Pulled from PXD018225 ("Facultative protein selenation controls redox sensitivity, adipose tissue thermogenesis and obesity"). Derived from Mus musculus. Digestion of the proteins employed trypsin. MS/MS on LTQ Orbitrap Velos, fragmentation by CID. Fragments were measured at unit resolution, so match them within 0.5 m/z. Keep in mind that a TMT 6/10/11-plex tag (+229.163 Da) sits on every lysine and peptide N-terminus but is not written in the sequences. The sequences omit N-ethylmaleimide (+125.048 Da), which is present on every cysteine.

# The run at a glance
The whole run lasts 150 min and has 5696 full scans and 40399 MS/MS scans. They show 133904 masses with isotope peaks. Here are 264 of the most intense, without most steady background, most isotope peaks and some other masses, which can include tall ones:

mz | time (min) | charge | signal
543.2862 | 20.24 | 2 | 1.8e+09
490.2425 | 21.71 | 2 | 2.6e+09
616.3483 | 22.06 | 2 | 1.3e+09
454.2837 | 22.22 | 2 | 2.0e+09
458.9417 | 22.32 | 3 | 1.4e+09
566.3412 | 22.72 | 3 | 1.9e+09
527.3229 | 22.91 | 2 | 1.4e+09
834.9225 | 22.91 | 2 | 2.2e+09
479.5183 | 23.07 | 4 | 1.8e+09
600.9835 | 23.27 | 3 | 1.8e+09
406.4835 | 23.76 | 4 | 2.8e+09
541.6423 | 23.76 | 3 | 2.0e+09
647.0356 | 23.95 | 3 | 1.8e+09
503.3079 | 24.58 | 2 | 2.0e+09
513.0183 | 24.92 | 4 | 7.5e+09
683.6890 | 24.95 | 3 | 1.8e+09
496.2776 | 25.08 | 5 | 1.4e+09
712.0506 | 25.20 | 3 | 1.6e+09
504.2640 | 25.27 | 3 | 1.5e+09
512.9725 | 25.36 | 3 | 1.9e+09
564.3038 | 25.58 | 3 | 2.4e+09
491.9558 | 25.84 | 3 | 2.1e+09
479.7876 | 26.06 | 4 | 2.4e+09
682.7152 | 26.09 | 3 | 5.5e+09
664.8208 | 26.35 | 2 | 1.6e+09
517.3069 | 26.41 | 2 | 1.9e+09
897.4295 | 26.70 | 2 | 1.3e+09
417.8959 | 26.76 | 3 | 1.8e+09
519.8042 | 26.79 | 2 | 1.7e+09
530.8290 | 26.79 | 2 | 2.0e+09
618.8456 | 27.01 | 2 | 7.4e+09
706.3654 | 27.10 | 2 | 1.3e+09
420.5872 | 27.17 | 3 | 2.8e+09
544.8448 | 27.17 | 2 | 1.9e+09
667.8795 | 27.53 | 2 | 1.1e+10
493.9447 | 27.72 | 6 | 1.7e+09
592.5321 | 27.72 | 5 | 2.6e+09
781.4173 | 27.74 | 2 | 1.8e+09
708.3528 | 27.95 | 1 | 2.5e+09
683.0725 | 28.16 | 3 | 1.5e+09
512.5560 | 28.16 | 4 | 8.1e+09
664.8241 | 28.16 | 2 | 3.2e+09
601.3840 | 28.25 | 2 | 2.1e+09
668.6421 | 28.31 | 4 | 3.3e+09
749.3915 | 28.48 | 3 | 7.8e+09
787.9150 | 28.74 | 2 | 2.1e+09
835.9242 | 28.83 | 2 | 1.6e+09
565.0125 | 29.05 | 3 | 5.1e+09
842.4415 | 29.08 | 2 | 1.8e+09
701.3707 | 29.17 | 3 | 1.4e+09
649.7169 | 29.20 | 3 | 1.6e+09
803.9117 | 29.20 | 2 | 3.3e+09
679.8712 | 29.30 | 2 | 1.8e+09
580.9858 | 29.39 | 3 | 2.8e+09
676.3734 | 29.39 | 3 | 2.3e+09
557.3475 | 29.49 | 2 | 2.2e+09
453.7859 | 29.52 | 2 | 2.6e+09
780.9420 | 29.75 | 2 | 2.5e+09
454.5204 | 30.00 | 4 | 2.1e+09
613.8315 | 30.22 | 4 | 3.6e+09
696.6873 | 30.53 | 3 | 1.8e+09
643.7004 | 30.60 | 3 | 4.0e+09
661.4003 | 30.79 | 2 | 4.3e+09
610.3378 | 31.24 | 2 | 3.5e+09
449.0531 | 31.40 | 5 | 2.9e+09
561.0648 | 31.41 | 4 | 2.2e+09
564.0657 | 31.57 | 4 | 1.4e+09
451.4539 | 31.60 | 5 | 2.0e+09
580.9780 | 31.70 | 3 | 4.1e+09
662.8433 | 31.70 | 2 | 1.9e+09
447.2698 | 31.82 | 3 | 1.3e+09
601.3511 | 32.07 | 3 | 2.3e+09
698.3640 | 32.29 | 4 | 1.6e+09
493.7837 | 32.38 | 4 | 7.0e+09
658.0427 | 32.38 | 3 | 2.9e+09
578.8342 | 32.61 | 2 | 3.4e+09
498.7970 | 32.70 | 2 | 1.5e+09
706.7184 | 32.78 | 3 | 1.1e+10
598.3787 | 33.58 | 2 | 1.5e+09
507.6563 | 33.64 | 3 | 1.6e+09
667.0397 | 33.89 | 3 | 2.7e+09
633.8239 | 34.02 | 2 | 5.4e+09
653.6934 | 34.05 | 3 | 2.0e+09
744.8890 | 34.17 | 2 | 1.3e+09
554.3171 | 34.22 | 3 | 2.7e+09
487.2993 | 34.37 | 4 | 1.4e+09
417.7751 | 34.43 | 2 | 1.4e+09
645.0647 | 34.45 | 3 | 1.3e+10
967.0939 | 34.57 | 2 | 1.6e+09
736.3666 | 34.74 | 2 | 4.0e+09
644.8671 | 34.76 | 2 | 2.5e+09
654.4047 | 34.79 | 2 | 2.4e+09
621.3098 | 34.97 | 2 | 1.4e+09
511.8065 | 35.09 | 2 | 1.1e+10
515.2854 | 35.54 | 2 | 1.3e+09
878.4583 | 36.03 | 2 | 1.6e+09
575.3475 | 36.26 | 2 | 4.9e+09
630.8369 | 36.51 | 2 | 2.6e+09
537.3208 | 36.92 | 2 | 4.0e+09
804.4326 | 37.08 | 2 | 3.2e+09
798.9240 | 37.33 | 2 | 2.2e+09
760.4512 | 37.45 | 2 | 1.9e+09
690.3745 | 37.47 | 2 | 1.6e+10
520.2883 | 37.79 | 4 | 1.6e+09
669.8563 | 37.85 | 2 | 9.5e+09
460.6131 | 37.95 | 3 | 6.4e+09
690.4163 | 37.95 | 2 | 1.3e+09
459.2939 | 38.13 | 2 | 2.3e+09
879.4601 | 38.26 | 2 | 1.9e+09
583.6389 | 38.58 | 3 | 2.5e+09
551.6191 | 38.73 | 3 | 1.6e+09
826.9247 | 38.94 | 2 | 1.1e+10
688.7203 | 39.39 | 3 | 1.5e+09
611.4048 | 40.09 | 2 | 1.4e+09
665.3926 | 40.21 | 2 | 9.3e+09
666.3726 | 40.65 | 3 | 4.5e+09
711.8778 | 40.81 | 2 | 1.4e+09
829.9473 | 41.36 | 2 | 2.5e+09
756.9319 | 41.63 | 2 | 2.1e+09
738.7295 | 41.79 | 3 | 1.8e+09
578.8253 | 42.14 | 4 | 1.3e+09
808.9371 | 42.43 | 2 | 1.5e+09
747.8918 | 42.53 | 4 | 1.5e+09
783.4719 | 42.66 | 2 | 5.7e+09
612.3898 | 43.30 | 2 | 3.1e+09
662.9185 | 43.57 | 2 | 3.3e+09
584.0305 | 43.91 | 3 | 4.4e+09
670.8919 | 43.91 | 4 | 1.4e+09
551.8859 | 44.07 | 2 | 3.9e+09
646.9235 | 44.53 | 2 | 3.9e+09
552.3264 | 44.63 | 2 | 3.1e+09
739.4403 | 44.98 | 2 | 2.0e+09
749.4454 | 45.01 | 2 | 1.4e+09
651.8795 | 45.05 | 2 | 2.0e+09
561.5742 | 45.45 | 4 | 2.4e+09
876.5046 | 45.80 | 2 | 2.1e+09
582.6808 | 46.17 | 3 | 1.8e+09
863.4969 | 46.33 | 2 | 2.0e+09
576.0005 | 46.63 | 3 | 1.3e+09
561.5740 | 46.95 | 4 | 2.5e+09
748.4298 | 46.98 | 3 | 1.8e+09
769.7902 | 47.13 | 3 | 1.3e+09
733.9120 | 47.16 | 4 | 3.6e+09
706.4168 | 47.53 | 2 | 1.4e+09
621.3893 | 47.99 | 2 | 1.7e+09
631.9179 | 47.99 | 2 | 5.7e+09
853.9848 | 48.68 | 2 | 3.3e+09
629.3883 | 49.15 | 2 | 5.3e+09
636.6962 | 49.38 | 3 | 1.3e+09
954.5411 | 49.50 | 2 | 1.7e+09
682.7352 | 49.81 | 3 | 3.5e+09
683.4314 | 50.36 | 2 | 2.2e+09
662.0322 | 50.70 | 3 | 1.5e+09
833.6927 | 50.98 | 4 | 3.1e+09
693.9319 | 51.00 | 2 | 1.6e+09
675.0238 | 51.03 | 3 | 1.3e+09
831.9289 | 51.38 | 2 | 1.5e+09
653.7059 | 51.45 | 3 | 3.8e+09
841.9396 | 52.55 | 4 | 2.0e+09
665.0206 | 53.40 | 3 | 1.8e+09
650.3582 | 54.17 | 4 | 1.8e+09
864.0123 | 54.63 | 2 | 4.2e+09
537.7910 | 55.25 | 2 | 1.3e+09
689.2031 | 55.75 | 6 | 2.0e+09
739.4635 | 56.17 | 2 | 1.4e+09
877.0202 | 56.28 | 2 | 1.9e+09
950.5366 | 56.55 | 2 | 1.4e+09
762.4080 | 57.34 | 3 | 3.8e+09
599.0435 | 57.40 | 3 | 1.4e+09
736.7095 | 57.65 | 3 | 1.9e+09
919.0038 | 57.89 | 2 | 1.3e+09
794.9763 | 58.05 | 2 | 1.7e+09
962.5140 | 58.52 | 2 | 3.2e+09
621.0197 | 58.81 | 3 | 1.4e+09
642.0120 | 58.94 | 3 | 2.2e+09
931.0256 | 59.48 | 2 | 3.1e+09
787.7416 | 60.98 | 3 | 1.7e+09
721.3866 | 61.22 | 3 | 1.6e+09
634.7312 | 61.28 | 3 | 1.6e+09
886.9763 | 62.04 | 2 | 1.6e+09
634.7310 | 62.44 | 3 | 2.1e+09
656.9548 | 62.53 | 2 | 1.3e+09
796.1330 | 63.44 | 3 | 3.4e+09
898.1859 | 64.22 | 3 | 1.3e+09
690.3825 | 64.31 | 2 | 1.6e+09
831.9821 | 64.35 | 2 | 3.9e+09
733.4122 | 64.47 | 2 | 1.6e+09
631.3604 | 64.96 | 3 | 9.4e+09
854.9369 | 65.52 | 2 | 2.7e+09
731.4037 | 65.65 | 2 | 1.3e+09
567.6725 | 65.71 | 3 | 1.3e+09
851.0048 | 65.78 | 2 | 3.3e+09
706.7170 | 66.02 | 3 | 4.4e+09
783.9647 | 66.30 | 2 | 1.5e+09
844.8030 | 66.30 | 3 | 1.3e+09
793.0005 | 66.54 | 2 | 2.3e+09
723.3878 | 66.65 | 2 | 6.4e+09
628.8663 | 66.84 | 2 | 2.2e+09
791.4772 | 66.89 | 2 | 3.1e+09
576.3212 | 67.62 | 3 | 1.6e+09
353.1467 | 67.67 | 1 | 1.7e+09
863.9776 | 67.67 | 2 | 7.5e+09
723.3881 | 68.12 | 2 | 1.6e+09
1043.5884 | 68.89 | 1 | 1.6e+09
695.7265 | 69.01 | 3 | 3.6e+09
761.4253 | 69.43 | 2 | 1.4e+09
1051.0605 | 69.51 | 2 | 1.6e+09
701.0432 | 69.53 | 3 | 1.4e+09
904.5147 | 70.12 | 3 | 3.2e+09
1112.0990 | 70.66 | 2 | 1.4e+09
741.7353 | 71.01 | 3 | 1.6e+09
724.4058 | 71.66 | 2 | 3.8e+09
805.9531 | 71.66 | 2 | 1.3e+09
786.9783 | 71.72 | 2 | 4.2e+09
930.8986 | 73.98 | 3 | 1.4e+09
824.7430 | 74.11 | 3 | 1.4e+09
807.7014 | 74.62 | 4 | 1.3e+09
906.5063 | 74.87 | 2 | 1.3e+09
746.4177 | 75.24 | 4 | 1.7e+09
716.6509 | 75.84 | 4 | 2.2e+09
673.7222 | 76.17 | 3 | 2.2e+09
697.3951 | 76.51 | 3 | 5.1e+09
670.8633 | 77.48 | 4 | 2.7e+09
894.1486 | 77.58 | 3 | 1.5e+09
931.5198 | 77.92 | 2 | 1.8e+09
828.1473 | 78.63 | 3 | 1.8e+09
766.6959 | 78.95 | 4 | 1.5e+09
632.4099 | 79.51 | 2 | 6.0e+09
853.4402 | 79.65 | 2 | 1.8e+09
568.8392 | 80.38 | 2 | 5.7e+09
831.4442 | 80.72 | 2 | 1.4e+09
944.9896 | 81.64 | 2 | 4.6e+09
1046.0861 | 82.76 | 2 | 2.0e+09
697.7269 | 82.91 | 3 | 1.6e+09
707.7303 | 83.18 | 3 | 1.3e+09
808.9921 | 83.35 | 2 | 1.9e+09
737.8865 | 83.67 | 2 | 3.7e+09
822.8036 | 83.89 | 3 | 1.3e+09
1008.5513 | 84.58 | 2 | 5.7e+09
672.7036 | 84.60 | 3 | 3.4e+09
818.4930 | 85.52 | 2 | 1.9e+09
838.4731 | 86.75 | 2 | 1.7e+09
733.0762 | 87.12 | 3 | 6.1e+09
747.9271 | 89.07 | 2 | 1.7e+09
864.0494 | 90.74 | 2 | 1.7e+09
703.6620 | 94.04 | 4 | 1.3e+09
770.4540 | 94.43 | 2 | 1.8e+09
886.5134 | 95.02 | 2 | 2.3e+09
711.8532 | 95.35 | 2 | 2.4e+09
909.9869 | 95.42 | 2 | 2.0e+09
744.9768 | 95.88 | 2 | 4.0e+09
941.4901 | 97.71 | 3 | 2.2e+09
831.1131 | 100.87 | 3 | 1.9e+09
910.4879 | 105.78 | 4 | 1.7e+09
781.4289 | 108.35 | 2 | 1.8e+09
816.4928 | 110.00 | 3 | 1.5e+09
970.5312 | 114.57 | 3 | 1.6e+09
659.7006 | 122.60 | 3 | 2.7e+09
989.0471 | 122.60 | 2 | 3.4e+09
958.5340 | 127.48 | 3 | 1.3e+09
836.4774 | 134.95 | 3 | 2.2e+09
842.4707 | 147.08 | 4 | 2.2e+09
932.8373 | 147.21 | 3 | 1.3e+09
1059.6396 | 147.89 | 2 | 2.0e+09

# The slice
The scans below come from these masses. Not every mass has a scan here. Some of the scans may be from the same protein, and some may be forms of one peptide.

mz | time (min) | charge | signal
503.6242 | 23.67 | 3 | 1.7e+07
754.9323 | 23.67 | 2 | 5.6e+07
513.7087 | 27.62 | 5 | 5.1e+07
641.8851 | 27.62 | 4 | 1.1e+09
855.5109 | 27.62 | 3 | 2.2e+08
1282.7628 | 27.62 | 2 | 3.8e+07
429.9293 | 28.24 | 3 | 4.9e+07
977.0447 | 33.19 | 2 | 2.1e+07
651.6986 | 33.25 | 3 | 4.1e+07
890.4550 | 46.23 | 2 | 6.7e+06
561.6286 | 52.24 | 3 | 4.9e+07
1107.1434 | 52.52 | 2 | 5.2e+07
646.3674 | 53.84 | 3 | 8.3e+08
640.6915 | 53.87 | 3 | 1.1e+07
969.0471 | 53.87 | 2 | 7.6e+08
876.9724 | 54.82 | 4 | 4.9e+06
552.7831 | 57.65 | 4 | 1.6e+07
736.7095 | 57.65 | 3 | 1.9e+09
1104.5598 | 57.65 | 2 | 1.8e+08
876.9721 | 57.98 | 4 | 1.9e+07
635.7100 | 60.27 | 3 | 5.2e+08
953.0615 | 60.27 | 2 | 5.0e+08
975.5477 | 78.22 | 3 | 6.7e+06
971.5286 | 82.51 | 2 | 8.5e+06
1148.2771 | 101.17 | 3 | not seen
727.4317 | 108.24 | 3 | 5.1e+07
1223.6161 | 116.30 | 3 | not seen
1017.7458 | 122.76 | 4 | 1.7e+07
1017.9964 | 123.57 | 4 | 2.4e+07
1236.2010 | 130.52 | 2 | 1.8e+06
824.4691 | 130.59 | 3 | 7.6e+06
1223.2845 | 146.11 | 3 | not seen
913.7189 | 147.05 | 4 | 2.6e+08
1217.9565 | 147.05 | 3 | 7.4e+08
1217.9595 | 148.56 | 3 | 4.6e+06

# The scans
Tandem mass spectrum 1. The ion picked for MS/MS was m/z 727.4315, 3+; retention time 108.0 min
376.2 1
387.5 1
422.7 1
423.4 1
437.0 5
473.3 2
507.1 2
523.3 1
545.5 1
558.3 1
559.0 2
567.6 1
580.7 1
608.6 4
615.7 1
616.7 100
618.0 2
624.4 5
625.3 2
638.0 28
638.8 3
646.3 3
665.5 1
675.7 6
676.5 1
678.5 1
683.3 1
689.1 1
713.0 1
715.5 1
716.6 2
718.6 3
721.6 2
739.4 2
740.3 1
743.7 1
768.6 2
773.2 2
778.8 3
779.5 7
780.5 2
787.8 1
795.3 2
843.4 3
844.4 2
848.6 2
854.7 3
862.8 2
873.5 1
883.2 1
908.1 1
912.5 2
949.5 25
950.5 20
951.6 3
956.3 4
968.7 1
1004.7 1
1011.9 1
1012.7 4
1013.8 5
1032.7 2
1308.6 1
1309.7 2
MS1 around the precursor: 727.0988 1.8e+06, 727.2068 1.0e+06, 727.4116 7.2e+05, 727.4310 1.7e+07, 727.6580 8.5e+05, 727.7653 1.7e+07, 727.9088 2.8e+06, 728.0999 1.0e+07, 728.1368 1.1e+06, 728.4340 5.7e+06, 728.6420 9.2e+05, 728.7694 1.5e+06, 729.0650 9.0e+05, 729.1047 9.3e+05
Potential peptides:
  WKVPFDPLDTFK	99%
Protein: Serine protease inhibitor A3N (Serpina3n, Q91WP6)
Annotation: {"b3^2": 437.0, "b5^2": 559.0, "b6^2": 616.7, "y3": 624.4, "y3+i": 625.3, "y4": 739.4, "y4+i": 740.3, "b9^2": 778.8, "y6": 949.5}

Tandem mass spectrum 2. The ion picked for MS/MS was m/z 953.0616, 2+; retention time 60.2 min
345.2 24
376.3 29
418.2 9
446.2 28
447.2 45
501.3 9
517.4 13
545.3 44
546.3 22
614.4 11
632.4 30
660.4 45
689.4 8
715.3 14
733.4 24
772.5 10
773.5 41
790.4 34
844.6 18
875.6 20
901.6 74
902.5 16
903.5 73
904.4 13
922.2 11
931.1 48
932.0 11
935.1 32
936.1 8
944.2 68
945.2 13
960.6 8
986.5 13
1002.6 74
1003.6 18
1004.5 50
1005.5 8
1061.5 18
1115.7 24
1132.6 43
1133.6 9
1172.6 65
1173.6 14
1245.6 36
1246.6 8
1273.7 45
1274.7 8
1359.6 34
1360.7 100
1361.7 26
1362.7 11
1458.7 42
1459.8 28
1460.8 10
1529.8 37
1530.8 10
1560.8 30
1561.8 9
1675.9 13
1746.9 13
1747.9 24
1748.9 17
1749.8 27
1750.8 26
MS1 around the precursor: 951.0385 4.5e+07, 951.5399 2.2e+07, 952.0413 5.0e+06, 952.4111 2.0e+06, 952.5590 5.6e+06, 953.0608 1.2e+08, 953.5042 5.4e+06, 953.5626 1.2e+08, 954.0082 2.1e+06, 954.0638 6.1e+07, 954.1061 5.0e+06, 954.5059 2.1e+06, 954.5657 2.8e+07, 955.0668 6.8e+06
Potential peptides:
  DTVSTGLTGALNVAK	99%
Protein: a variant or close relative of Perilipin-4 (Plin4, O88492)
Annotation: {"b1": 345.2, "y1": 376.3, "a2": 418.2, "b2": 446.2, "y2": 447.2, "a3": 517.4, "b3": 545.3, "y3": 546.3, "b4-18": 614.4, "b4": 632.4, "y4": 660.4, "b5-18": 715.3, "b5": 733.4, "y5": 773.5, "b6": 790.4, "y6": 844.6, "y7": 901.6, "y7+i": 902.5, "b7": 903.5, "b7+i": 904.4, "precursor-18^2": 944.2, "b8-18": 986.5, "y8": 1002.6, "y8+i": 1003.6, "b8": 1004.5, "b8+i": 1005.5, "b9": 1061.5, "y9": 1115.7, "b10": 1132.6, "b10+i": 1133.6, "y10": 1172.6, "y10+i": 1173.6, "b11": 1245.6, "b11+i": 1246.6, "y11": 1273.7, "y11+i": 1274.7, "b12": 1359.6, "y12": 1360.7, "y12+i": 1361.7, "b13": 1458.7, "b14": 1529.8, "b14+i": 1530.8, "y14": 1560.8, "y14+i": 1561.8}

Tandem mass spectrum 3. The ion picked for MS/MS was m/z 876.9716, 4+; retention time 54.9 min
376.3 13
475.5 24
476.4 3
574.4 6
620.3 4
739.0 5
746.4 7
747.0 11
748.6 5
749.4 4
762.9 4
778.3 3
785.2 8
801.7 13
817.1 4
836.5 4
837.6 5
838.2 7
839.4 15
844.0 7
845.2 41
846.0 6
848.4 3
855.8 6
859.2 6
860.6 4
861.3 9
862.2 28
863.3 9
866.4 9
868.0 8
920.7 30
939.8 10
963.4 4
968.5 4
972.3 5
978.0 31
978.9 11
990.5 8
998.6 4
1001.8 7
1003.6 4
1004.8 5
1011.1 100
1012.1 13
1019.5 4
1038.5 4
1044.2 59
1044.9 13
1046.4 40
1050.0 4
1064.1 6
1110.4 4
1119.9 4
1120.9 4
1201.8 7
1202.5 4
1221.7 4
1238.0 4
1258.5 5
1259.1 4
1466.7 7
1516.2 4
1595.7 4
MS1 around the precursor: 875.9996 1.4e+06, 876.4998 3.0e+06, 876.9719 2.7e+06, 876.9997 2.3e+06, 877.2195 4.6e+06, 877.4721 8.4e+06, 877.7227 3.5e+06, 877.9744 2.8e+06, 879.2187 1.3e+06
Potential peptides:
  RNPQREEIIGN[Deamidated]GEQQFIYIENGDVVK	50%
  RNPQREEIIGNGEQQFIYIEN[Deamidated]GDVVK	15%
  RN[Deamidated]PQREEIIGNGEQQFIYIENGDVVK	10%
  RNPQREEIIGNGEQQ[Deamidated]FIYIENGDVVK	5%
Protein: Endoribonuclease LACTB2 (Lactb2, Q99KR3), if the peptide is right
Annotation, assuming the first: {"y1": 376.3, "y2": 475.5, "y2+i": 476.4, "y3": 574.4, "y6": 860.6, "b21^3": 920.7, "b22^3": 939.8, "b23^3": 978.0, "b15^2": 990.5, "b24^3": 1011.1, "b25^3": 1044.2, "b16^2": 1064.1, "b18^2": 1202.5}

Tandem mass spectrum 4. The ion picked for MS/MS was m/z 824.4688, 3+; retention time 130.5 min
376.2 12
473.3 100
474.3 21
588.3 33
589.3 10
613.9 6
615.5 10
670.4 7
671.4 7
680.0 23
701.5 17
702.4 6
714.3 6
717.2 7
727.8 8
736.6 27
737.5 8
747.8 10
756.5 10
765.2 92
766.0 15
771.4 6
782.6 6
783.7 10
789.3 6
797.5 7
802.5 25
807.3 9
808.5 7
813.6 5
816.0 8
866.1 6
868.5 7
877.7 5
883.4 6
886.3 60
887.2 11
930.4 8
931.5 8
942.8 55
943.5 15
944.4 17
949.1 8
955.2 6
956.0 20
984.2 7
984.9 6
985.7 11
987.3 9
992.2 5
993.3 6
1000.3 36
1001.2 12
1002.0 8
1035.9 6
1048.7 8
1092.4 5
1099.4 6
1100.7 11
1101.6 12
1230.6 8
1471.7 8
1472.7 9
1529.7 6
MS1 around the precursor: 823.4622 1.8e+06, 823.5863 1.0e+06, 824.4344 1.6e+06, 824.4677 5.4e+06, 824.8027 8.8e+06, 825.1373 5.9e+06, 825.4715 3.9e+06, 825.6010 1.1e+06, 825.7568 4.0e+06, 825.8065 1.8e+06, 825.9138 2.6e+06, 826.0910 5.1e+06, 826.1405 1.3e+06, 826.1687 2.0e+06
Potential peptides:
  PFTQNLGLEELGIELDPK	99%
Protein: Dihydrolipoyl dehydrogenase, mitochondrial (Dld, O08749)
Annotation: {"y1": 376.2, "y2": 473.3, "y3": 588.3, "y3+i": 589.3, "b9^2": 615.5, "b10^2": 680.0, "y4": 701.5, "y4+i": 702.4, "b11^2": 736.6, "b12^2": 765.2, "y12^2": 771.4, "b14^2": 886.3, "b6": 930.4, "b15^2": 942.8, "y6": 943.5, "y15^2": 949.1, "b16^2": 1000.3, "b17^2": 1048.7, "b8": 1100.7, "b11": 1471.7}

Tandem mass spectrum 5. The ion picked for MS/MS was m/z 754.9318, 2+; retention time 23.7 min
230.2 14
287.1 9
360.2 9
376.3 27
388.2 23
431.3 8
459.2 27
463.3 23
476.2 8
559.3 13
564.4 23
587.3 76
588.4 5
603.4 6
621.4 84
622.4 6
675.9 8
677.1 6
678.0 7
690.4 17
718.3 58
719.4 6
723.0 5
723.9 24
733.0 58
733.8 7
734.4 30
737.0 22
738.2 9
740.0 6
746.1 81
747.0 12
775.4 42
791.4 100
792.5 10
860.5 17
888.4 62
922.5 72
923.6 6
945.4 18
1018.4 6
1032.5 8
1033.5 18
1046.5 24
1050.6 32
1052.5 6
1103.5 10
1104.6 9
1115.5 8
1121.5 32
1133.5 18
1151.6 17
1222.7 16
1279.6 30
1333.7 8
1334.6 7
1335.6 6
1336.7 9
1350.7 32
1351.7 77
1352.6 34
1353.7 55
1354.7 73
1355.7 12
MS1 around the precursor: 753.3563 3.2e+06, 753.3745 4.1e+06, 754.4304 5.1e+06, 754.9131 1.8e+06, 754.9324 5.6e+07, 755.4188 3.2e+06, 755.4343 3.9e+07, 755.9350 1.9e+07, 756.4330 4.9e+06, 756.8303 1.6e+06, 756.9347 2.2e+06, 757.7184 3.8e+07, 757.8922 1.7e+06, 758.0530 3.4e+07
Potential peptides:
  GTAQMGLGTSK	99%
Protein: Perilipin-4 (Plin4, O88492)
Annotation: {"b1": 287.1, "a2": 360.2, "y1": 376.3, "b2": 388.2, "a3": 431.3, "b3": 459.2, "y2": 463.3, "a4": 559.3, "y3": 564.4, "b4": 587.3, "b4+i": 588.4, "y4-18": 603.4, "y4": 621.4, "y4+i": 622.4, "a5": 690.4, "b5": 718.3, "b5+i": 719.4, "y5": 734.4, "precursor-18^2": 746.1, "b6": 775.4, "y6": 791.4, "y6+i": 792.5, "a7": 860.5, "b7": 888.4, "y7": 922.5, "y7+i": 923.6, "b8": 945.4, "a9": 1018.4, "y8-18": 1032.5, "y8-17": 1033.5, "b9": 1046.5, "y8": 1050.6, "y9-18": 1103.5, "y9-18+i": 1104.6, "b10-18": 1115.5, "y9": 1121.5, "b10": 1133.5, "y10": 1222.7}

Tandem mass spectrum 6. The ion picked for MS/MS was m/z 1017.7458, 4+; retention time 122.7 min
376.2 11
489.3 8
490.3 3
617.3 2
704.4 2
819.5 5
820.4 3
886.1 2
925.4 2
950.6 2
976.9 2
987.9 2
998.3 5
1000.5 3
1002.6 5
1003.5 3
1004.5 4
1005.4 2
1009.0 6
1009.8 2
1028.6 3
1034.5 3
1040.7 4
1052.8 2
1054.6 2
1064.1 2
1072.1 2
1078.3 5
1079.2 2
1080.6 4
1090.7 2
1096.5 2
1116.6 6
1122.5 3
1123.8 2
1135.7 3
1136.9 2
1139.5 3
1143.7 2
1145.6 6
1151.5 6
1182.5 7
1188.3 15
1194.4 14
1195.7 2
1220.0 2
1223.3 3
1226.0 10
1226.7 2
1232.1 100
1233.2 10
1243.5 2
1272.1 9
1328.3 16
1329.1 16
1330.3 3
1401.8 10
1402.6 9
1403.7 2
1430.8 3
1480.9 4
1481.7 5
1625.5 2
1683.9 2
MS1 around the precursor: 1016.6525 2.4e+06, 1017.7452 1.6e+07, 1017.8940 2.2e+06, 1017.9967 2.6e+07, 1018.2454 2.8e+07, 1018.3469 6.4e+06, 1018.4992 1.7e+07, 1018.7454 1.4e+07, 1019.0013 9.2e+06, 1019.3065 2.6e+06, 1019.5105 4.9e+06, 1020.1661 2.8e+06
Potential peptides:
  VTDETSGCSLTCAQFHPDGLIFGTGTMDSQIK	90%
Protein: Pre-mRNA-processing factor 19 (Prpf19, Q99KP6)
Annotation: {"y1": 376.2, "y2": 489.3, "y2+i": 490.3, "y3": 617.3, "y4": 704.4, "y5": 819.5, "y6": 950.6, "y7-17": 1034.5, "b16^2": 1080.6, "y8-18": 1090.7, "b20^2": 1272.1, "b21^2": 1328.3, "b22^2": 1401.8, "b24^2": 1480.9}

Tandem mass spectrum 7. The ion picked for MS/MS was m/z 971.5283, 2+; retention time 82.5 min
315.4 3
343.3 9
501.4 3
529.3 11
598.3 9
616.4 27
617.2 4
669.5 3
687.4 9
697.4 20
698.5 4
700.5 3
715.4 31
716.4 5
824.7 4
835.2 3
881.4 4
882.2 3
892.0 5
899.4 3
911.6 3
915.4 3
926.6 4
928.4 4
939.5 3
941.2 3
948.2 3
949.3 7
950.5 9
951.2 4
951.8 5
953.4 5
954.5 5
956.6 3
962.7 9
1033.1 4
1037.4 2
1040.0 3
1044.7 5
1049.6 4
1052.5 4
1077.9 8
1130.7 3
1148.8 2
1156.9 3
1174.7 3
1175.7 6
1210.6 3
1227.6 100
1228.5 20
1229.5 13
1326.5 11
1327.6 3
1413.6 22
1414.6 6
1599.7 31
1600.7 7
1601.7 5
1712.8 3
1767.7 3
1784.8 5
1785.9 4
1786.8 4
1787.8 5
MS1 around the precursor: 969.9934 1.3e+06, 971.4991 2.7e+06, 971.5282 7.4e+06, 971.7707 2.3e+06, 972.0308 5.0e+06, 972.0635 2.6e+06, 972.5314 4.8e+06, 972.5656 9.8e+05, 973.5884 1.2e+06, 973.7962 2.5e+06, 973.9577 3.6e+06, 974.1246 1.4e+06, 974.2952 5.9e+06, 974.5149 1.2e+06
Potential peptides:
  IWSVPNTSCVQVVR	99%
Protein: Pre-mRNA-processing factor 19 (Prpf19, Q99KP6)
Annotation: {"a1": 315.4, "b1": 343.3, "b2": 529.3, "b3-18": 598.3, "b3": 616.4, "b3+i": 617.2, "a4": 687.4, "b4-18": 697.4, "b4-18+i": 698.5, "b4": 715.4, "b4+i": 716.4, "y7": 915.4, "b6": 926.6, "precursor-18^2": 962.7, "y9": 1130.7, "y10-17": 1210.6, "y10": 1227.6, "y10+i": 1228.5, "y11": 1326.5, "y11+i": 1327.6, "y12": 1413.6, "y12+i": 1414.6, "y13": 1599.7, "y13+i": 1600.7, "b13": 1767.7}

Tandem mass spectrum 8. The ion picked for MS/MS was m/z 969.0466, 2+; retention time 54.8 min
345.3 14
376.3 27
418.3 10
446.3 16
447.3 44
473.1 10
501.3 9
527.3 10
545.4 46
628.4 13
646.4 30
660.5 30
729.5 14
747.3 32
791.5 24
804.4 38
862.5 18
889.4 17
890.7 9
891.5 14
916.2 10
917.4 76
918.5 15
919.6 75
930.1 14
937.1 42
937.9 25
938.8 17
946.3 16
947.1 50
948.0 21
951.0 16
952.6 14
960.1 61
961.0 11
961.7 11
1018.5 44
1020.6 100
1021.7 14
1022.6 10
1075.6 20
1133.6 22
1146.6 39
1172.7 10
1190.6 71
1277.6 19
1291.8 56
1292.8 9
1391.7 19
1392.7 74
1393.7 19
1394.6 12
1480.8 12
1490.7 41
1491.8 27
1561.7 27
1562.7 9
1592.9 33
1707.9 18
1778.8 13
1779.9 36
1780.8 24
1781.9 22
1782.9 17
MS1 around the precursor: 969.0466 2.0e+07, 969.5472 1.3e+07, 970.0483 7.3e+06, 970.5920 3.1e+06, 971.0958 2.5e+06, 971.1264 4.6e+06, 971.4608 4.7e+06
Potential peptides:
  DTVTTGLTGAMNVAK	99%
Protein: Perilipin-4 (Plin4, O88492)
Annotation: {"b1": 345.3, "y1": 376.3, "a2": 418.3, "b2": 446.3, "y2": 447.3, "b3-18": 527.3, "b3": 545.4, "b4-18": 628.4, "b4 or y11^2": 646.4, "y4": 660.5, "b5-18": 729.5, "b5": 747.3, "y5": 791.5, "b6": 804.4, "y6": 862.5, "b7": 917.4, "b7+i": 918.5, "y7": 919.6, "precursor-18^2": 960.1, "b8": 1018.5, "y8": 1020.6, "y8+i": 1021.7, "b9": 1075.6, "y9": 1133.6, "b10": 1146.6, "y10-18": 1172.7, "y10": 1190.6, "b11": 1277.6, "y11": 1291.8, "y11+i": 1292.8, "b12": 1391.7, "y12": 1392.7, "y12+i": 1393.7, "b13": 1490.7, "y13": 1491.8, "b14": 1561.7, "b14+i": 1562.7, "y14": 1592.9}

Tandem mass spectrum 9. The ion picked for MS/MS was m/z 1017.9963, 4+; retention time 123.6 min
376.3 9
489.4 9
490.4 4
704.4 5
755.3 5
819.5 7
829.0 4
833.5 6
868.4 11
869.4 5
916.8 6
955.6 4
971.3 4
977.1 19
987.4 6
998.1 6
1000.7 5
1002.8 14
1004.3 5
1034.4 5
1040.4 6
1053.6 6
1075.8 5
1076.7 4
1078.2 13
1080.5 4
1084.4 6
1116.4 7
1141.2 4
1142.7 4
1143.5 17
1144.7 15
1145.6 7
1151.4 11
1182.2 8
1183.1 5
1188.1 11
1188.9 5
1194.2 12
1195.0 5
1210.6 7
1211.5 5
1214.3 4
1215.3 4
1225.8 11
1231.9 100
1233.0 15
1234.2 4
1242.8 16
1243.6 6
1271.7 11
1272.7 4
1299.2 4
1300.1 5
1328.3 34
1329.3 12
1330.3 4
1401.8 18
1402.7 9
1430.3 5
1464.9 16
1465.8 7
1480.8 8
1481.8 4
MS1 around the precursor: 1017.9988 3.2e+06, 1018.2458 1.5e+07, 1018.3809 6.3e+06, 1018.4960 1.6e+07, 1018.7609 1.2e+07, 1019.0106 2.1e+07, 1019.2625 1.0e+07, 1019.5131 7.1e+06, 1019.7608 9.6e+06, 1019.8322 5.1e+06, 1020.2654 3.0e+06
Potential peptides:
  VTDETSGCSLTCAQFHPDGLIFGTGTMDSQIK isolated at M+1	90%
Protein: Pre-mRNA-processing factor 19 (Prpf19, Q99KP6)
Annotation: {"y1": 376.3, "y2": 489.4, "y2+i": 490.4, "y4": 704.4, "y5": 819.5, "b16^2": 1080.5, "y20-17^2 or y20-18^2": 1188.1, "b31^3": 1231.9, "b20^2": 1271.7, "b21^2": 1328.3, "b22^2": 1401.8, "b23^2": 1430.3, "b24^2": 1480.8}

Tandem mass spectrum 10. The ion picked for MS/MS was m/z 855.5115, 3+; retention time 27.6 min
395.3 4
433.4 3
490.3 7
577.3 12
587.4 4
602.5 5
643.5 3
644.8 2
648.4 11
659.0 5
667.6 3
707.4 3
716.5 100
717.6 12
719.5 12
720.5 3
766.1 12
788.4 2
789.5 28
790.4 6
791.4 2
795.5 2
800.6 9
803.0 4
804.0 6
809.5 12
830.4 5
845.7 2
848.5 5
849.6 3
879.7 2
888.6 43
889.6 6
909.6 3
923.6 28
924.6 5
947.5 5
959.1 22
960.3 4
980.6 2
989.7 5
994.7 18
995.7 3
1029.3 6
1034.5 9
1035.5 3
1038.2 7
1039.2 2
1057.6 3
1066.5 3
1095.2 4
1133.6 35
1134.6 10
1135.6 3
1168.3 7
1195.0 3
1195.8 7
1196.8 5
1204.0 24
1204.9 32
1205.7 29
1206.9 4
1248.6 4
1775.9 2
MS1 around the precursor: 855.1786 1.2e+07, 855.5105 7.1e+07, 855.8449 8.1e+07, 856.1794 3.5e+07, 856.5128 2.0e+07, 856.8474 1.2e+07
Potential peptides:
  KSDGKIDVSVEAASGGK	99%
Protein: Dihydrolipoyl dehydrogenase, mitochondrial (Dld, O08749)
Annotation: {"b3^2": 395.3, "y2": 433.4, "y3": 490.3, "y4": 577.3, "b1": 587.4, "b5^2": 602.5, "y5": 648.4, "b6^2": 659.0, "b7^2": 716.5, "y6": 719.5, "y6+i": 720.5, "b8^2": 766.1, "b3": 789.5, "b3+i": 790.4, "b9-18^2": 800.6, "b9^2": 809.5, "y7-18": 830.4, "y7": 848.5, "y7+i": 849.6, "y14^2": 888.6, "b11^2": 923.6, "y8": 947.5, "b12^2": 959.1, "y16-18^2": 980.6, "y16^2": 989.7, "b13^2": 994.7, "y9": 1034.5, "y9+i": 1035.5, "b14^2": 1038.2, "b15-18^2": 1057.6, "b15^2": 1066.5, "b16^2": 1095.2, "y10": 1133.6, "y10+i": 1134.6, "y11": 1248.6, "y14": 1775.9}

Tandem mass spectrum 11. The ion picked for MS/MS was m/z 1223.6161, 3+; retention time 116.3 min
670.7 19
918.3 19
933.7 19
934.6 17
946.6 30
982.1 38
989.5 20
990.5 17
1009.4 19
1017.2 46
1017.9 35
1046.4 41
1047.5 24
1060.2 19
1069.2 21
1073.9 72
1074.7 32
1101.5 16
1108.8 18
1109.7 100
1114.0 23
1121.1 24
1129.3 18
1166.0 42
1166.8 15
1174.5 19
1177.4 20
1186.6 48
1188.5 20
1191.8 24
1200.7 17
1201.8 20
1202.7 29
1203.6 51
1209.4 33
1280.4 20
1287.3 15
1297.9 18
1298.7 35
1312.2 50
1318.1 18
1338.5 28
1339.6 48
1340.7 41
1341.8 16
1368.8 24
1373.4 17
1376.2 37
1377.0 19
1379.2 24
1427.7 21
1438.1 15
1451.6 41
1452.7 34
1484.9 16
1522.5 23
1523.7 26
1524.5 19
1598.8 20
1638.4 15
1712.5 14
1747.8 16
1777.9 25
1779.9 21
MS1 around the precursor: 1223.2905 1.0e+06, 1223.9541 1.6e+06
Potential peptides:
  VLGAHILGP[Oxidation]GAGEMVN[Deamidated]EAALALEYGASCEDIAR	50%
  VLGAHILGPGAGEM[Oxidation]VN[Deamidated]EAALALEYGASCEDIAR	30%
Protein: Dihydrolipoyl dehydrogenase, mitochondrial (Dld, O08749), if the peptide is right
Annotation, assuming the first: {"y7": 918.3, "b7": 933.7, "b17^2": 946.6, "b18^2": 982.1, "y8": 989.5, "y9": 1046.4, "y9+i": 1047.5, "b20^2": 1073.9, "b21^2": 1109.7, "b22^2": 1166.0, "y10": 1209.4, "b24^2": 1312.2, "y11": 1338.5, "y26^2": 1368.8, "b26^2": 1376.2, "y12": 1451.6, "y12+i": 1452.7, "b31^2": 1712.5, "b32^2": 1747.8, "y16": 1777.9}

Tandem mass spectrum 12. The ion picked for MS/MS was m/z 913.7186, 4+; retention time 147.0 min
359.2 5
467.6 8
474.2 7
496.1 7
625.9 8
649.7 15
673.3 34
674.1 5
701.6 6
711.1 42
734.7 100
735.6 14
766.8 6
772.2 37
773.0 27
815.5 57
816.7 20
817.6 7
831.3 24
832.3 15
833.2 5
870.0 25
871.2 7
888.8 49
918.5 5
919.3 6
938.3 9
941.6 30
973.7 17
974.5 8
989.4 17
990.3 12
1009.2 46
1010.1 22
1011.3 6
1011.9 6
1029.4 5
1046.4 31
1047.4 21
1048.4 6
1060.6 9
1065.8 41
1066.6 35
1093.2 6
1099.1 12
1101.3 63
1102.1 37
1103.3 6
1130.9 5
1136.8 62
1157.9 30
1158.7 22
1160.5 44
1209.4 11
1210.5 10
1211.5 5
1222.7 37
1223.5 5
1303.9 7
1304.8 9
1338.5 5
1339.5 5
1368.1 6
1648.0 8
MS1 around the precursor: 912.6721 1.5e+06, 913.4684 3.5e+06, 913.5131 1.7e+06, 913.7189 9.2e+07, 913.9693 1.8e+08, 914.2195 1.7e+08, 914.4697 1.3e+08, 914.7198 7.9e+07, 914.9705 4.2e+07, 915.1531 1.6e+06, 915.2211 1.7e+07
Potential peptides:
  VLGAHILGPGAGEMVNEAALALEYGASCEDIAR	99%
Protein: Dihydrolipoyl dehydrogenase, mitochondrial (Dld, O08749)
Annotation: {"y3": 359.2, "b7^2": 467.6, "y4": 474.2, "b8^2": 496.1, "b13^2": 701.6, "b14^2": 766.8, "y6": 831.3, "y6+i": 832.3, "y7": 918.5, "b17^2": 938.3, "b18^2": 973.7, "y8": 989.4, "y8+i": 990.3, "b19^2": 1009.2, "y9-17": 1029.4, "y9": 1046.4, "y9+i": 1047.4, "y19^2": 1060.6, "b20^2": 1065.8, "b21^2": 1101.3, "b22^2": 1157.9, "y10": 1209.4, "y10+i": 1210.5, "b23^2": 1222.7, "b24^2": 1303.9, "y11": 1338.5, "b26^2": 1368.1}

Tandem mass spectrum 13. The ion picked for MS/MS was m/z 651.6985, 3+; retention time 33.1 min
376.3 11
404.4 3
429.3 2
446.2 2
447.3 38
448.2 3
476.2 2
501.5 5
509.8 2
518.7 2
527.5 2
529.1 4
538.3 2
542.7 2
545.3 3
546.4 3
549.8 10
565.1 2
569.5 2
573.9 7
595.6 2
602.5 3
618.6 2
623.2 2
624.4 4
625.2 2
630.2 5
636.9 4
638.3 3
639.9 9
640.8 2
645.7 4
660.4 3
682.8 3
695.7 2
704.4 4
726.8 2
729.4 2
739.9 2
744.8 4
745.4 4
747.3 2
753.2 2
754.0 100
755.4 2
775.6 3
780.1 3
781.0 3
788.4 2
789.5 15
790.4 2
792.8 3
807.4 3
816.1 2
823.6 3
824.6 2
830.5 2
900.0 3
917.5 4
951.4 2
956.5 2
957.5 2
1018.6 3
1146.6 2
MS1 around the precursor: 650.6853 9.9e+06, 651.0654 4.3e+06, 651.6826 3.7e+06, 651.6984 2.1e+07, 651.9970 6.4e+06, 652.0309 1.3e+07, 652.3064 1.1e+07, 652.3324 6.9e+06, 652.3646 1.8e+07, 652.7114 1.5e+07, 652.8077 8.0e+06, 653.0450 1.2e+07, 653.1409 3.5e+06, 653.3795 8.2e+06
Against scan 8, the neutral mass is about 16.00 Da heavier. The peaks in common include scan 8's b3, b7, b8, y1, y2 and y4. Moved by the same mass: scan 8's y5 to 807.4.
Potential peptides:
  DTVTTGLTGAM[Oxidation]NVAK	99%
Protein: Perilipin-4 (Plin4, O88492)
Annotation: {"y1": 376.3, "y2-18": 429.3, "y2": 447.3, "y2+i": 448.2, "y8^2": 518.7, "b3": 545.3, "y3": 546.4, "b10^2": 573.9, "y4": 660.4, "b12^2": 704.4, "b13^2": 754.0, "y5-18 or b14^2": 789.5, "y5": 807.4, "b7": 917.5, "b8": 1018.6}

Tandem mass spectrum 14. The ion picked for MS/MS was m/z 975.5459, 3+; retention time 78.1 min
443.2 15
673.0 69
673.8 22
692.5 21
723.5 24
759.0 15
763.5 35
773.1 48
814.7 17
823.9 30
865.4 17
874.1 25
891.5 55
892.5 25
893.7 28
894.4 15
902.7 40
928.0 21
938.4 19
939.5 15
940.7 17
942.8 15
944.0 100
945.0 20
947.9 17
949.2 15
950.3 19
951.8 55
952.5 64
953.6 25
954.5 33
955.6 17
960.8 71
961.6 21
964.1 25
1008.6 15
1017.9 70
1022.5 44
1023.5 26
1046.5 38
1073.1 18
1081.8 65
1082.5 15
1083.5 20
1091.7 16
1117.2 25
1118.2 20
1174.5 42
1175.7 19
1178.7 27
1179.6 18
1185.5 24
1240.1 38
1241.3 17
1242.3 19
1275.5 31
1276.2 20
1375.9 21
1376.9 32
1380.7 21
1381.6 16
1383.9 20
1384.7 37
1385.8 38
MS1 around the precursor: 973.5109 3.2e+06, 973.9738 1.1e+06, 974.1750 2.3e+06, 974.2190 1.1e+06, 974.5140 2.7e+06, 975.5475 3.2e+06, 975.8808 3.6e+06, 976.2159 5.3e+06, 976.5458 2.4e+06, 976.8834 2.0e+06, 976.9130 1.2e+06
Potential peptides:
  NVLTNTKDTVTTGVMGAANMAK	99%
Protein: Perilipin-4 (Plin4, O88492)
Annotation: {"b2": 443.2, "b8^2": 673.0, "y4": 692.5, "b9^2": 723.5, "y5": 763.5, "b10^2": 773.1, "b11-18^2": 814.7, "b11^2": 823.9, "b12^2": 874.1, "y7": 891.5, "y7+i": 892.5, "b13-18^2": 893.7, "b13^2": 902.7, "b14^2": 952.5, "b15-18^2": 1008.6, "b15^2": 1017.9, "y8": 1022.5, "y8+i": 1023.5, "b16^2": 1046.5, "b17^2": 1081.8, "b18^2": 1117.2, "b19^2": 1174.5, "y10": 1178.7, "y10+i": 1179.6, "y19^2": 1185.5, "b20^2": 1240.1, "b21^2": 1275.5, "y12": 1380.7, "y12+i": 1381.6}

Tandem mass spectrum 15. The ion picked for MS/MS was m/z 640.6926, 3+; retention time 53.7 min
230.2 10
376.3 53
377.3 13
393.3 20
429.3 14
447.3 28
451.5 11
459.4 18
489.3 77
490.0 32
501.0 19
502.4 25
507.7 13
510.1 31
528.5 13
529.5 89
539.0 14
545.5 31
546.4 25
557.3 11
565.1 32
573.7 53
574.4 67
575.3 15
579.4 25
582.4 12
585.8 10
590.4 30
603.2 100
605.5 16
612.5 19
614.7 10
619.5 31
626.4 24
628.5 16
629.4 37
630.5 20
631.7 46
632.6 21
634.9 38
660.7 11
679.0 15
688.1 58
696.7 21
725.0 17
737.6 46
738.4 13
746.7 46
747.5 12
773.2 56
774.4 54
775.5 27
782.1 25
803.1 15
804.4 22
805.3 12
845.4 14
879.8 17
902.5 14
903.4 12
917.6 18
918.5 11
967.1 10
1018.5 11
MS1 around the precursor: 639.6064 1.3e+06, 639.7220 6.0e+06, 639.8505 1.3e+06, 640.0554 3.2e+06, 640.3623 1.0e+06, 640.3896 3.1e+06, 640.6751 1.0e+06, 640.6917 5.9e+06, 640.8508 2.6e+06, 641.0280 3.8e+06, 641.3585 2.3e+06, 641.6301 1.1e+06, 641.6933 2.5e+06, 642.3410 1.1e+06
Compared with scan 8, this peptide measures about 17.02 Da lighter. Recurring here: scan 8's b3, b5, b6, b7, b8, y1 and y2. Shifted by that mass: scan 8's y6 to 845.4, y7 to 902.5.
Potential peptides:
  DTVTTGLTGAMN[Ammonia-loss]VAK	70%
Protein: Perilipin-4 (Plin4, O88492), if the peptide is right
Annotation: {"y1": 376.3, "y1+i": 377.3, "y2-18": 429.3, "y2": 447.3, "b7^2": 459.4, "y8^2": 502.4, "b8^2": 510.1, "b9-18^2": 529.5, "b3": 545.5, "y3": 546.4, "b10^2": 573.7, "y4-17": 626.4, "precursor-18^3": 634.9, "b12^2": 688.1, "b13^2": 737.6, "b5": 747.5, "b14^2": 773.2, "b6": 804.4, "b6+i": 805.3, "y6": 845.4, "y7": 902.5, "b7": 917.6, "b7+i": 918.5, "b8": 1018.5}

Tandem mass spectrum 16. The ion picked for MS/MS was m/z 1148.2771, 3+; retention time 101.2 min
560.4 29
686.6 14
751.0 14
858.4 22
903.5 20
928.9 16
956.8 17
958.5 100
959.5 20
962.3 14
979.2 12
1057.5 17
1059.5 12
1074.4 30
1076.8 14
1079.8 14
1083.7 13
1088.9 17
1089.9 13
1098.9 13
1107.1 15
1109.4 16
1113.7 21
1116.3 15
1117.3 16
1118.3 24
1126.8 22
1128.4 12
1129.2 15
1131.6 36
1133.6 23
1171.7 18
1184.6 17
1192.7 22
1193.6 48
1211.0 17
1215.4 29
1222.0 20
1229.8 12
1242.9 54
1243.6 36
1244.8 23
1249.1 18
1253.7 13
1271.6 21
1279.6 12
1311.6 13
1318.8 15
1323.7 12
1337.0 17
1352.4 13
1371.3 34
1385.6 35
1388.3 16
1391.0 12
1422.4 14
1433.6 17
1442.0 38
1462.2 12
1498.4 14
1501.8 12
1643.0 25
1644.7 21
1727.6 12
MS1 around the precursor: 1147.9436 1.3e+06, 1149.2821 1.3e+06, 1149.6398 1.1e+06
Potential peptides:
  TVCIEKN[Deamidated]ETLGGTCLNVGCIPSK	65%
  TVCIEKNETLGGTCLNVGCIPSK isolated at M+1	20%
Protein: Dihydrolipoyl dehydrogenase, mitochondrial (Dld, O08749)
Annotation, assuming the first: {"y3": 560.4, "y6": 958.5, "y6+i": 959.5, "y7": 1057.5, "y8": 1171.7, "b16^2": 1193.6, "a6": 1229.8, "b17^2": 1242.9, "b18^2": 1271.6, "y19^2": 1337.0, "b19^2": 1385.6, "b20^2": 1442.0, "b8": 1501.8}

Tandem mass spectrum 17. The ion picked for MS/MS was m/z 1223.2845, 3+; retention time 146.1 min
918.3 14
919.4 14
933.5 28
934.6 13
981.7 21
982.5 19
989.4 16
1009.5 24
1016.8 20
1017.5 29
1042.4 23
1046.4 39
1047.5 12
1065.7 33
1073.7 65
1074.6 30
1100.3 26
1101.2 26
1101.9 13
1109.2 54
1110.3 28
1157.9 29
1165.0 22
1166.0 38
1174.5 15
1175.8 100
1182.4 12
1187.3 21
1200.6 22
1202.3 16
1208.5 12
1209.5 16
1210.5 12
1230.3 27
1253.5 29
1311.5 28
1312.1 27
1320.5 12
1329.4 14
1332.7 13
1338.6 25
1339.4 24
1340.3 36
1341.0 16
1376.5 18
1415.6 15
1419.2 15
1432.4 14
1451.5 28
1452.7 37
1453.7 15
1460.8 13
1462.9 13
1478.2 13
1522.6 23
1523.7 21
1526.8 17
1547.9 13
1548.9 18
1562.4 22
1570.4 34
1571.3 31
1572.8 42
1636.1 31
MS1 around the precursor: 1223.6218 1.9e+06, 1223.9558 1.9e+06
Relative to scan 12, the neutral mass is about 15.99 Da heavier. Recurring here: scan 12's y7, y8, y9, y10 and y11. Moved by the same mass, divided by the ion's charge: that scan's b18^2 to 981.7, b20^2 to 1073.7, b21^2 to 1109.2, b22^2 to 1166.0, b23^2 to 1230.3.
Potential peptides:
  VLGAHILGPGAGEM[Oxidation]VNEAALALEYGASCEDIAR	90%
Protein: Dihydrolipoyl dehydrogenase, mitochondrial (Dld, O08749)
Annotation: {"y7": 918.3, "b7": 933.5, "b7+i": 934.6, "b18^2": 981.7, "y8": 989.4, "y9": 1046.4, "y9+i": 1047.5, "b20^2": 1073.7, "b21^2": 1109.2, "b22^2": 1166.0, "y10": 1209.5, "y10+i": 1210.5, "b23^2": 1230.3, "y11-18": 1320.5, "y11": 1338.6, "y11+i": 1339.4, "b27^2": 1419.2, "y12": 1451.5, "y13": 1522.6, "y13+i": 1523.7, "b14": 1548.9}

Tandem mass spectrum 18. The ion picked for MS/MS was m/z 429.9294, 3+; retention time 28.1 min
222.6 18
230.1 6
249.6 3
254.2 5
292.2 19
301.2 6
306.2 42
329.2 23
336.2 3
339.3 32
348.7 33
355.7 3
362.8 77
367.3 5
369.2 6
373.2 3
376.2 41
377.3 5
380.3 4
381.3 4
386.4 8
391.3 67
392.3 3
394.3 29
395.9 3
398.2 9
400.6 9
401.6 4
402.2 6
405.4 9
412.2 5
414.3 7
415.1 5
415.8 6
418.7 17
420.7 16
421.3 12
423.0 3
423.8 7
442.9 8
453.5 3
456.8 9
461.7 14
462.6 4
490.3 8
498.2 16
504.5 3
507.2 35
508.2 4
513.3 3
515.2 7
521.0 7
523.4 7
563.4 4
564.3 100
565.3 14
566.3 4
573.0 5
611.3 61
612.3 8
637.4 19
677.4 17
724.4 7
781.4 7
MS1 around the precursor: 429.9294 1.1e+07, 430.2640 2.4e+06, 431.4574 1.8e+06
Potential peptides:
  HMLIGMK	99%
Protein: Perilipin-4 (Plin4, O88492)
Annotation: {"b3^2": 306.2, "y4^2 or a1": 339.3, "b4^2": 362.8, "b1": 367.3, "y1": 376.2, "y1+i": 377.3, "b5^2": 391.3, "y5^2": 395.9, "b6^2": 456.8, "y6^2": 461.7, "y2-17": 490.3, "b2": 498.2, "y2": 507.2, "y2+i": 508.2, "y3": 564.3, "y3+i": 565.3, "b3": 611.3, "b3+i": 612.3, "y4": 677.4, "b4": 724.4, "b5": 781.4}

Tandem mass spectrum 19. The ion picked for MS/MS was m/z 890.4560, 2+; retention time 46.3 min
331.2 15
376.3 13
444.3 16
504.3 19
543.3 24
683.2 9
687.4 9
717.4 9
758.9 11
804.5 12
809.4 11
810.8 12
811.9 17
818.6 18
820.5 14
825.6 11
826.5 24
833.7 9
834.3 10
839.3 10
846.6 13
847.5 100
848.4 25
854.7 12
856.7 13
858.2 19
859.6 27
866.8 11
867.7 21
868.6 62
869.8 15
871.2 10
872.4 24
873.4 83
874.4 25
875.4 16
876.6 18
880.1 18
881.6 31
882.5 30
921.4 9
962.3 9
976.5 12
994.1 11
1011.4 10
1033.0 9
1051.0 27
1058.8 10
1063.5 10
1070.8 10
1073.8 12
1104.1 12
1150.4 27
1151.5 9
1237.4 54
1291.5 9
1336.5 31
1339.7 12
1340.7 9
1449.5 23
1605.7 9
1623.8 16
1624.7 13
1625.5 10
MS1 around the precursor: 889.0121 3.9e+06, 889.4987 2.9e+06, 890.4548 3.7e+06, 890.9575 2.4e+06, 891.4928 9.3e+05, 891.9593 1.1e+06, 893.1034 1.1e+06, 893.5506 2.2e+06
Potential peptides:
  TLVSGMASSACAATR	99%
Protein: Perilipin-4 (Plin4, O88492)
Annotation: {"b1": 331.2, "b2": 444.3, "b3": 543.3, "b5": 687.4, "y6": 717.4, "precursor-18^2": 881.6, "y9": 962.3, "b8": 976.5, "b9": 1063.5, "y11": 1150.4, "y11+i": 1151.5, "y12": 1237.4, "y13": 1336.5, "y14": 1449.5, "b14": 1605.7}

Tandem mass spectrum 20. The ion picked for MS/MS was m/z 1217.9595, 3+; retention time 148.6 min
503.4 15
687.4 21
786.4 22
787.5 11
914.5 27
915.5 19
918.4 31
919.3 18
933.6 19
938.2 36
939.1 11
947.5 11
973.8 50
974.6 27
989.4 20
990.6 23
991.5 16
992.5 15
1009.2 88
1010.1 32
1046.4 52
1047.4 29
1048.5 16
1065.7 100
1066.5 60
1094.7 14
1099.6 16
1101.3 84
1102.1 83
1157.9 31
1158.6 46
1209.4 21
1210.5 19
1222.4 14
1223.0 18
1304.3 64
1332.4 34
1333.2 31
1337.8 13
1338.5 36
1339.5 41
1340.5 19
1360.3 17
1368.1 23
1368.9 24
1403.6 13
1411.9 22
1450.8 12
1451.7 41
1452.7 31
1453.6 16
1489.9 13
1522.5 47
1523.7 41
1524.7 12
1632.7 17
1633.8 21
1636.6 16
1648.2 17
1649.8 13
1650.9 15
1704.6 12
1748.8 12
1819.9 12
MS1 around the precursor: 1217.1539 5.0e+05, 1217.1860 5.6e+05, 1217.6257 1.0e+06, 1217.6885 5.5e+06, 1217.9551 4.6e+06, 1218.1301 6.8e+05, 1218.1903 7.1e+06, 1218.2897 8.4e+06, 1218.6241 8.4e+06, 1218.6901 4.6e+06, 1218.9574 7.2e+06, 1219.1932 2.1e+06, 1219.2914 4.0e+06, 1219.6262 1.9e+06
The same neutral mass as scan 12, in a different charge state, but 2 min later. Recurring here: scan 12's b22^2, b23^2, b26^2, y7, y8, y9, y10 and y11.
Potential peptides:
  VLGAHILGPGAGEMVNEAALALEYGASCEDIAR	90%
Protein: Dihydrolipoyl dehydrogenase, mitochondrial (Dld, O08749)
Annotation: {"y7": 918.4, "y7+i": 919.3, "b7": 933.6, "b17^2": 938.2, "b18^2": 973.8, "y8": 989.4, "b8": 990.6, "b8+i": 991.5, "b19^2": 1009.2, "y9": 1046.4, "y9+i": 1047.4, "b20^2": 1065.7, "b21^2": 1101.3, "b22^2": 1157.9, "y10": 1209.4, "y10+i": 1210.5, "b23^2": 1222.4, "b25^2": 1332.4, "y11": 1338.5, "y26^2": 1360.3, "b26^2": 1368.1, "y12": 1451.7, "y12+i": 1452.7, "y13": 1522.5, "y13+i": 1523.7}

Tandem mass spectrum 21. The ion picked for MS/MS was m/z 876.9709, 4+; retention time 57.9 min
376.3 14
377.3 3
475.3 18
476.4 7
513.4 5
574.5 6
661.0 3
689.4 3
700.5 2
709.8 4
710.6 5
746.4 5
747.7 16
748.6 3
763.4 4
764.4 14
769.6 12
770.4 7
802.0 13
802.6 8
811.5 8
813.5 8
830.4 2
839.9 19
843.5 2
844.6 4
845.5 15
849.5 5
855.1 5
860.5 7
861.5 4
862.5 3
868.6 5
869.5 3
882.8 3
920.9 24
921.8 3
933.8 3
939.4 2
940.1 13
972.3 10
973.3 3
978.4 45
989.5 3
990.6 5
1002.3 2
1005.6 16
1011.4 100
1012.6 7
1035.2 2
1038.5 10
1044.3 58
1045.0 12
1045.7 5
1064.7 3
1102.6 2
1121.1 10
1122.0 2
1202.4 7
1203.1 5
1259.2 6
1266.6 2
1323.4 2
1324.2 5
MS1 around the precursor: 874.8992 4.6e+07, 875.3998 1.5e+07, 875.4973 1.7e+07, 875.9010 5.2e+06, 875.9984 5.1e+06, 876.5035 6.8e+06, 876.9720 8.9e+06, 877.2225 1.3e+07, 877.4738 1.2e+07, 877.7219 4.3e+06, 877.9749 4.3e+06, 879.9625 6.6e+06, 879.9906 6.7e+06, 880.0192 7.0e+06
Potential peptides:
  RNPQREEIIGN[Deamidated]GEQQFIYIENGDVVK	75%
  RN[Deamidated]PQREEIIGNGEQQFIYIENGDVVK	10%
  RNPQ[Deamidated]REEIIGNGEQQFIYIENGDVVK	5%
Protein: Endoribonuclease LACTB2 (Lactb2, Q99KR3)
Annotation, assuming the first: {"y1": 376.3, "y1+i": 377.3, "y2": 475.3, "y2+i": 476.4, "y3": 574.5, "y4": 689.4, "y5": 746.4, "b17^3": 747.7, "b11^2": 769.6, "b18^3": 802.0, "y6-17": 843.5, "y6": 860.5, "y6+i": 861.5, "b21^3": 920.9, "y7": 989.5, "b15^2": 990.6, "b25^3": 1044.3, "y8": 1102.6, "b17^2": 1121.1}

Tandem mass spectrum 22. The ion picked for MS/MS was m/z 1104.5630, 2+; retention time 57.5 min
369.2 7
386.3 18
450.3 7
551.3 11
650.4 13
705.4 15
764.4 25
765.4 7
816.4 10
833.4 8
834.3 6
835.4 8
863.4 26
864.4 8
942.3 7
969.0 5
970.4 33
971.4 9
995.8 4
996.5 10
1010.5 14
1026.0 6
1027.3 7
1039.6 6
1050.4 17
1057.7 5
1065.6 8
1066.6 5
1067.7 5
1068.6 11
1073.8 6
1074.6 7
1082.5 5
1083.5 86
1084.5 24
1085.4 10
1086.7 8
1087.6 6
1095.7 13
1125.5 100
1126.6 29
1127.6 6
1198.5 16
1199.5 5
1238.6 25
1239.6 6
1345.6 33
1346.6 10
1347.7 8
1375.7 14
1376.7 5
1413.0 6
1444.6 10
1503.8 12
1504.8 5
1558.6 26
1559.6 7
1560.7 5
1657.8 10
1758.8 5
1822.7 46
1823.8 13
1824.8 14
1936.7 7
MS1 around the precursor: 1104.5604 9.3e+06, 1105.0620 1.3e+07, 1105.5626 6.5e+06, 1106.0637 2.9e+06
Potential peptides:
  GYTVNVFDIHQGFDNPR	99%
Protein: Sterol-4-alpha-carboxylate 3-dehydrogenase, decarboxylating (Nsdhl, Q9R1J0)
Annotation: {"y3-17": 369.2, "y3": 386.3, "b2": 450.3, "b3": 551.3, "b4": 650.4, "y6": 705.4, "b5": 764.4, "b5+i": 765.4, "y7-17": 816.4, "y7": 833.4, "a6": 835.4, "b6": 863.4, "b6+i": 864.4, "b15^2": 969.0, "y8": 970.4, "y8+i": 971.4, "b7": 1010.5, "y9-18": 1065.6, "y9-18+i": 1066.6, "y9": 1083.5, "y9+i": 1084.5, "precursor-18^2": 1095.7, "b8": 1125.5, "b8+i": 1126.6, "y10": 1198.5, "y10+i": 1199.5, "b9": 1238.6, "b9+i": 1239.6, "y11": 1345.6, "y11+i": 1346.6, "b10": 1375.7, "b10+i": 1376.7, "y12": 1444.6, "b11": 1503.8, "b11+i": 1504.8, "y13": 1558.6, "y13+i": 1559.6, "b12": 1560.7, "y14": 1657.8, "y15": 1758.8, "b14": 1822.7, "b14+i": 1823.8}

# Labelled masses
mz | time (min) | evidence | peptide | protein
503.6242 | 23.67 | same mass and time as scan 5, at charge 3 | GTAQMGLGTSK | Plin4
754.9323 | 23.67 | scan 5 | GTAQMGLGTSK | Plin4
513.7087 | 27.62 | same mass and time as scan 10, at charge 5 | KSDGKIDVSVEAASGGK | Dld
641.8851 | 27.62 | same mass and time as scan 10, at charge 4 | KSDGKIDVSVEAASGGK | Dld
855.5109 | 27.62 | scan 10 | KSDGKIDVSVEAASGGK | Dld
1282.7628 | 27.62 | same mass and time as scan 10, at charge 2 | KSDGKIDVSVEAASGGK | Dld
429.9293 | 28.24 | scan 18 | HMLIGMK | Plin4
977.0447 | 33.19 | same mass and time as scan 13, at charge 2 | DTVTTGLTGAM[Oxidation]NVAK | Plin4
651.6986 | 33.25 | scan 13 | DTVTTGLTGAM[Oxidation]NVAK | Plin4
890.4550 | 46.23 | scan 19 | TLVSGMASSACAATR | Plin4
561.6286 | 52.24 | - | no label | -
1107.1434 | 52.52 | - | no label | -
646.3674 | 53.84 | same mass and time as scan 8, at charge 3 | DTVTTGLTGAMNVAK | Plin4
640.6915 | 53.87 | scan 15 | DTVTTGLTGAMN[Ammonia-loss]VAK (uncertain) | Plin4, if the peptide is right
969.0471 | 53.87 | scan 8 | DTVTTGLTGAMNVAK | Plin4
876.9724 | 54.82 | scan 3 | RNPQREEIIGN[Deamidated]GEQQFIYIENGDVVK (only a guess) | Lactb2, if the peptide is right
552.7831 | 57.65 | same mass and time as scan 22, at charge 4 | GYTVNVFDIHQGFDNPR | Nsdhl
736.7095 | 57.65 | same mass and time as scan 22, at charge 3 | GYTVNVFDIHQGFDNPR | Nsdhl
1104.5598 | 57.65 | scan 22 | GYTVNVFDIHQGFDNPR | Nsdhl
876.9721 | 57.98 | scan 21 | RNPQREEIIGN[Deamidated]GEQQFIYIENGDVVK (site uncertain) | Lactb2
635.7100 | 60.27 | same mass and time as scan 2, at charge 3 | DTVSTGLTGALNVAK | a variant or close relative of Plin4
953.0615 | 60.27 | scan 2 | DTVSTGLTGALNVAK | a variant or close relative of Plin4
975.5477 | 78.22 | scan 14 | NVLTNTKDTVTTGVMGAANMAK | Plin4
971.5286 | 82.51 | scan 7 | IWSVPNTSCVQVVR | Prpf19
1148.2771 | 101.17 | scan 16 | TVCIEKN[Deamidated]ETLGGTCLNVGCIPSK (uncertain) | Dld
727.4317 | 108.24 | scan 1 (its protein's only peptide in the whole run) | WKVPFDPLDTFK | Serpina3n (rests on one peptide)
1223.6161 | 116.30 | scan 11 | VLGAHILGP[Oxidation]GAGEMVN[Deamidated]EAALALEYGASCEDIAR (only a guess) | Dld, if the peptide is right
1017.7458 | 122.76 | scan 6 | VTDETSGCSLTCAQFHPDGLIFGTGTMDSQIK | Prpf19
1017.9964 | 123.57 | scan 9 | VTDETSGCSLTCAQFHPDGLIFGTGTMDSQIK isolated at M+1 | Prpf19
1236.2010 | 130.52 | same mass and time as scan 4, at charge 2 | PFTQNLGLEELGIELDPK | Dld
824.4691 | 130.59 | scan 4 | PFTQNLGLEELGIELDPK | Dld
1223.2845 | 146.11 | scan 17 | VLGAHILGPGAGEM[Oxidation]VNEAALALEYGASCEDIAR | Dld
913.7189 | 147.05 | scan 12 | VLGAHILGPGAGEMVNEAALALEYGASCEDIAR | Dld
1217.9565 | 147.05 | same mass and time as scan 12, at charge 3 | VLGAHILGPGAGEMVNEAALALEYGASCEDIAR | Dld
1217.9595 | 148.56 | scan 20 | VLGAHILGPGAGEMVNEAALALEYGASCEDIAR | Dld

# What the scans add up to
- Scans 2, 5, 8, 13, 14, 18 and 19: 6 peptides of Perilipin-4 (Plin4, O88492) or of its close relatives. Scan 15 may belong here too.
- Scans 4, 10, 12, 16, 17 and 20: 4 peptides of Dihydrolipoyl dehydrogenase, mitochondrial (Dld, O08749). These scans cover residues 67-89, 284-300, 317-334 and 450-482 of its 509 residues. Scan 11 may belong here too.
- Scans 6, 7 and 9: 2 peptides of Pre-mRNA-processing factor 19 (Prpf19, Q99KP6). These scans cover residues 290-303 and 344-375 of its 504 residues.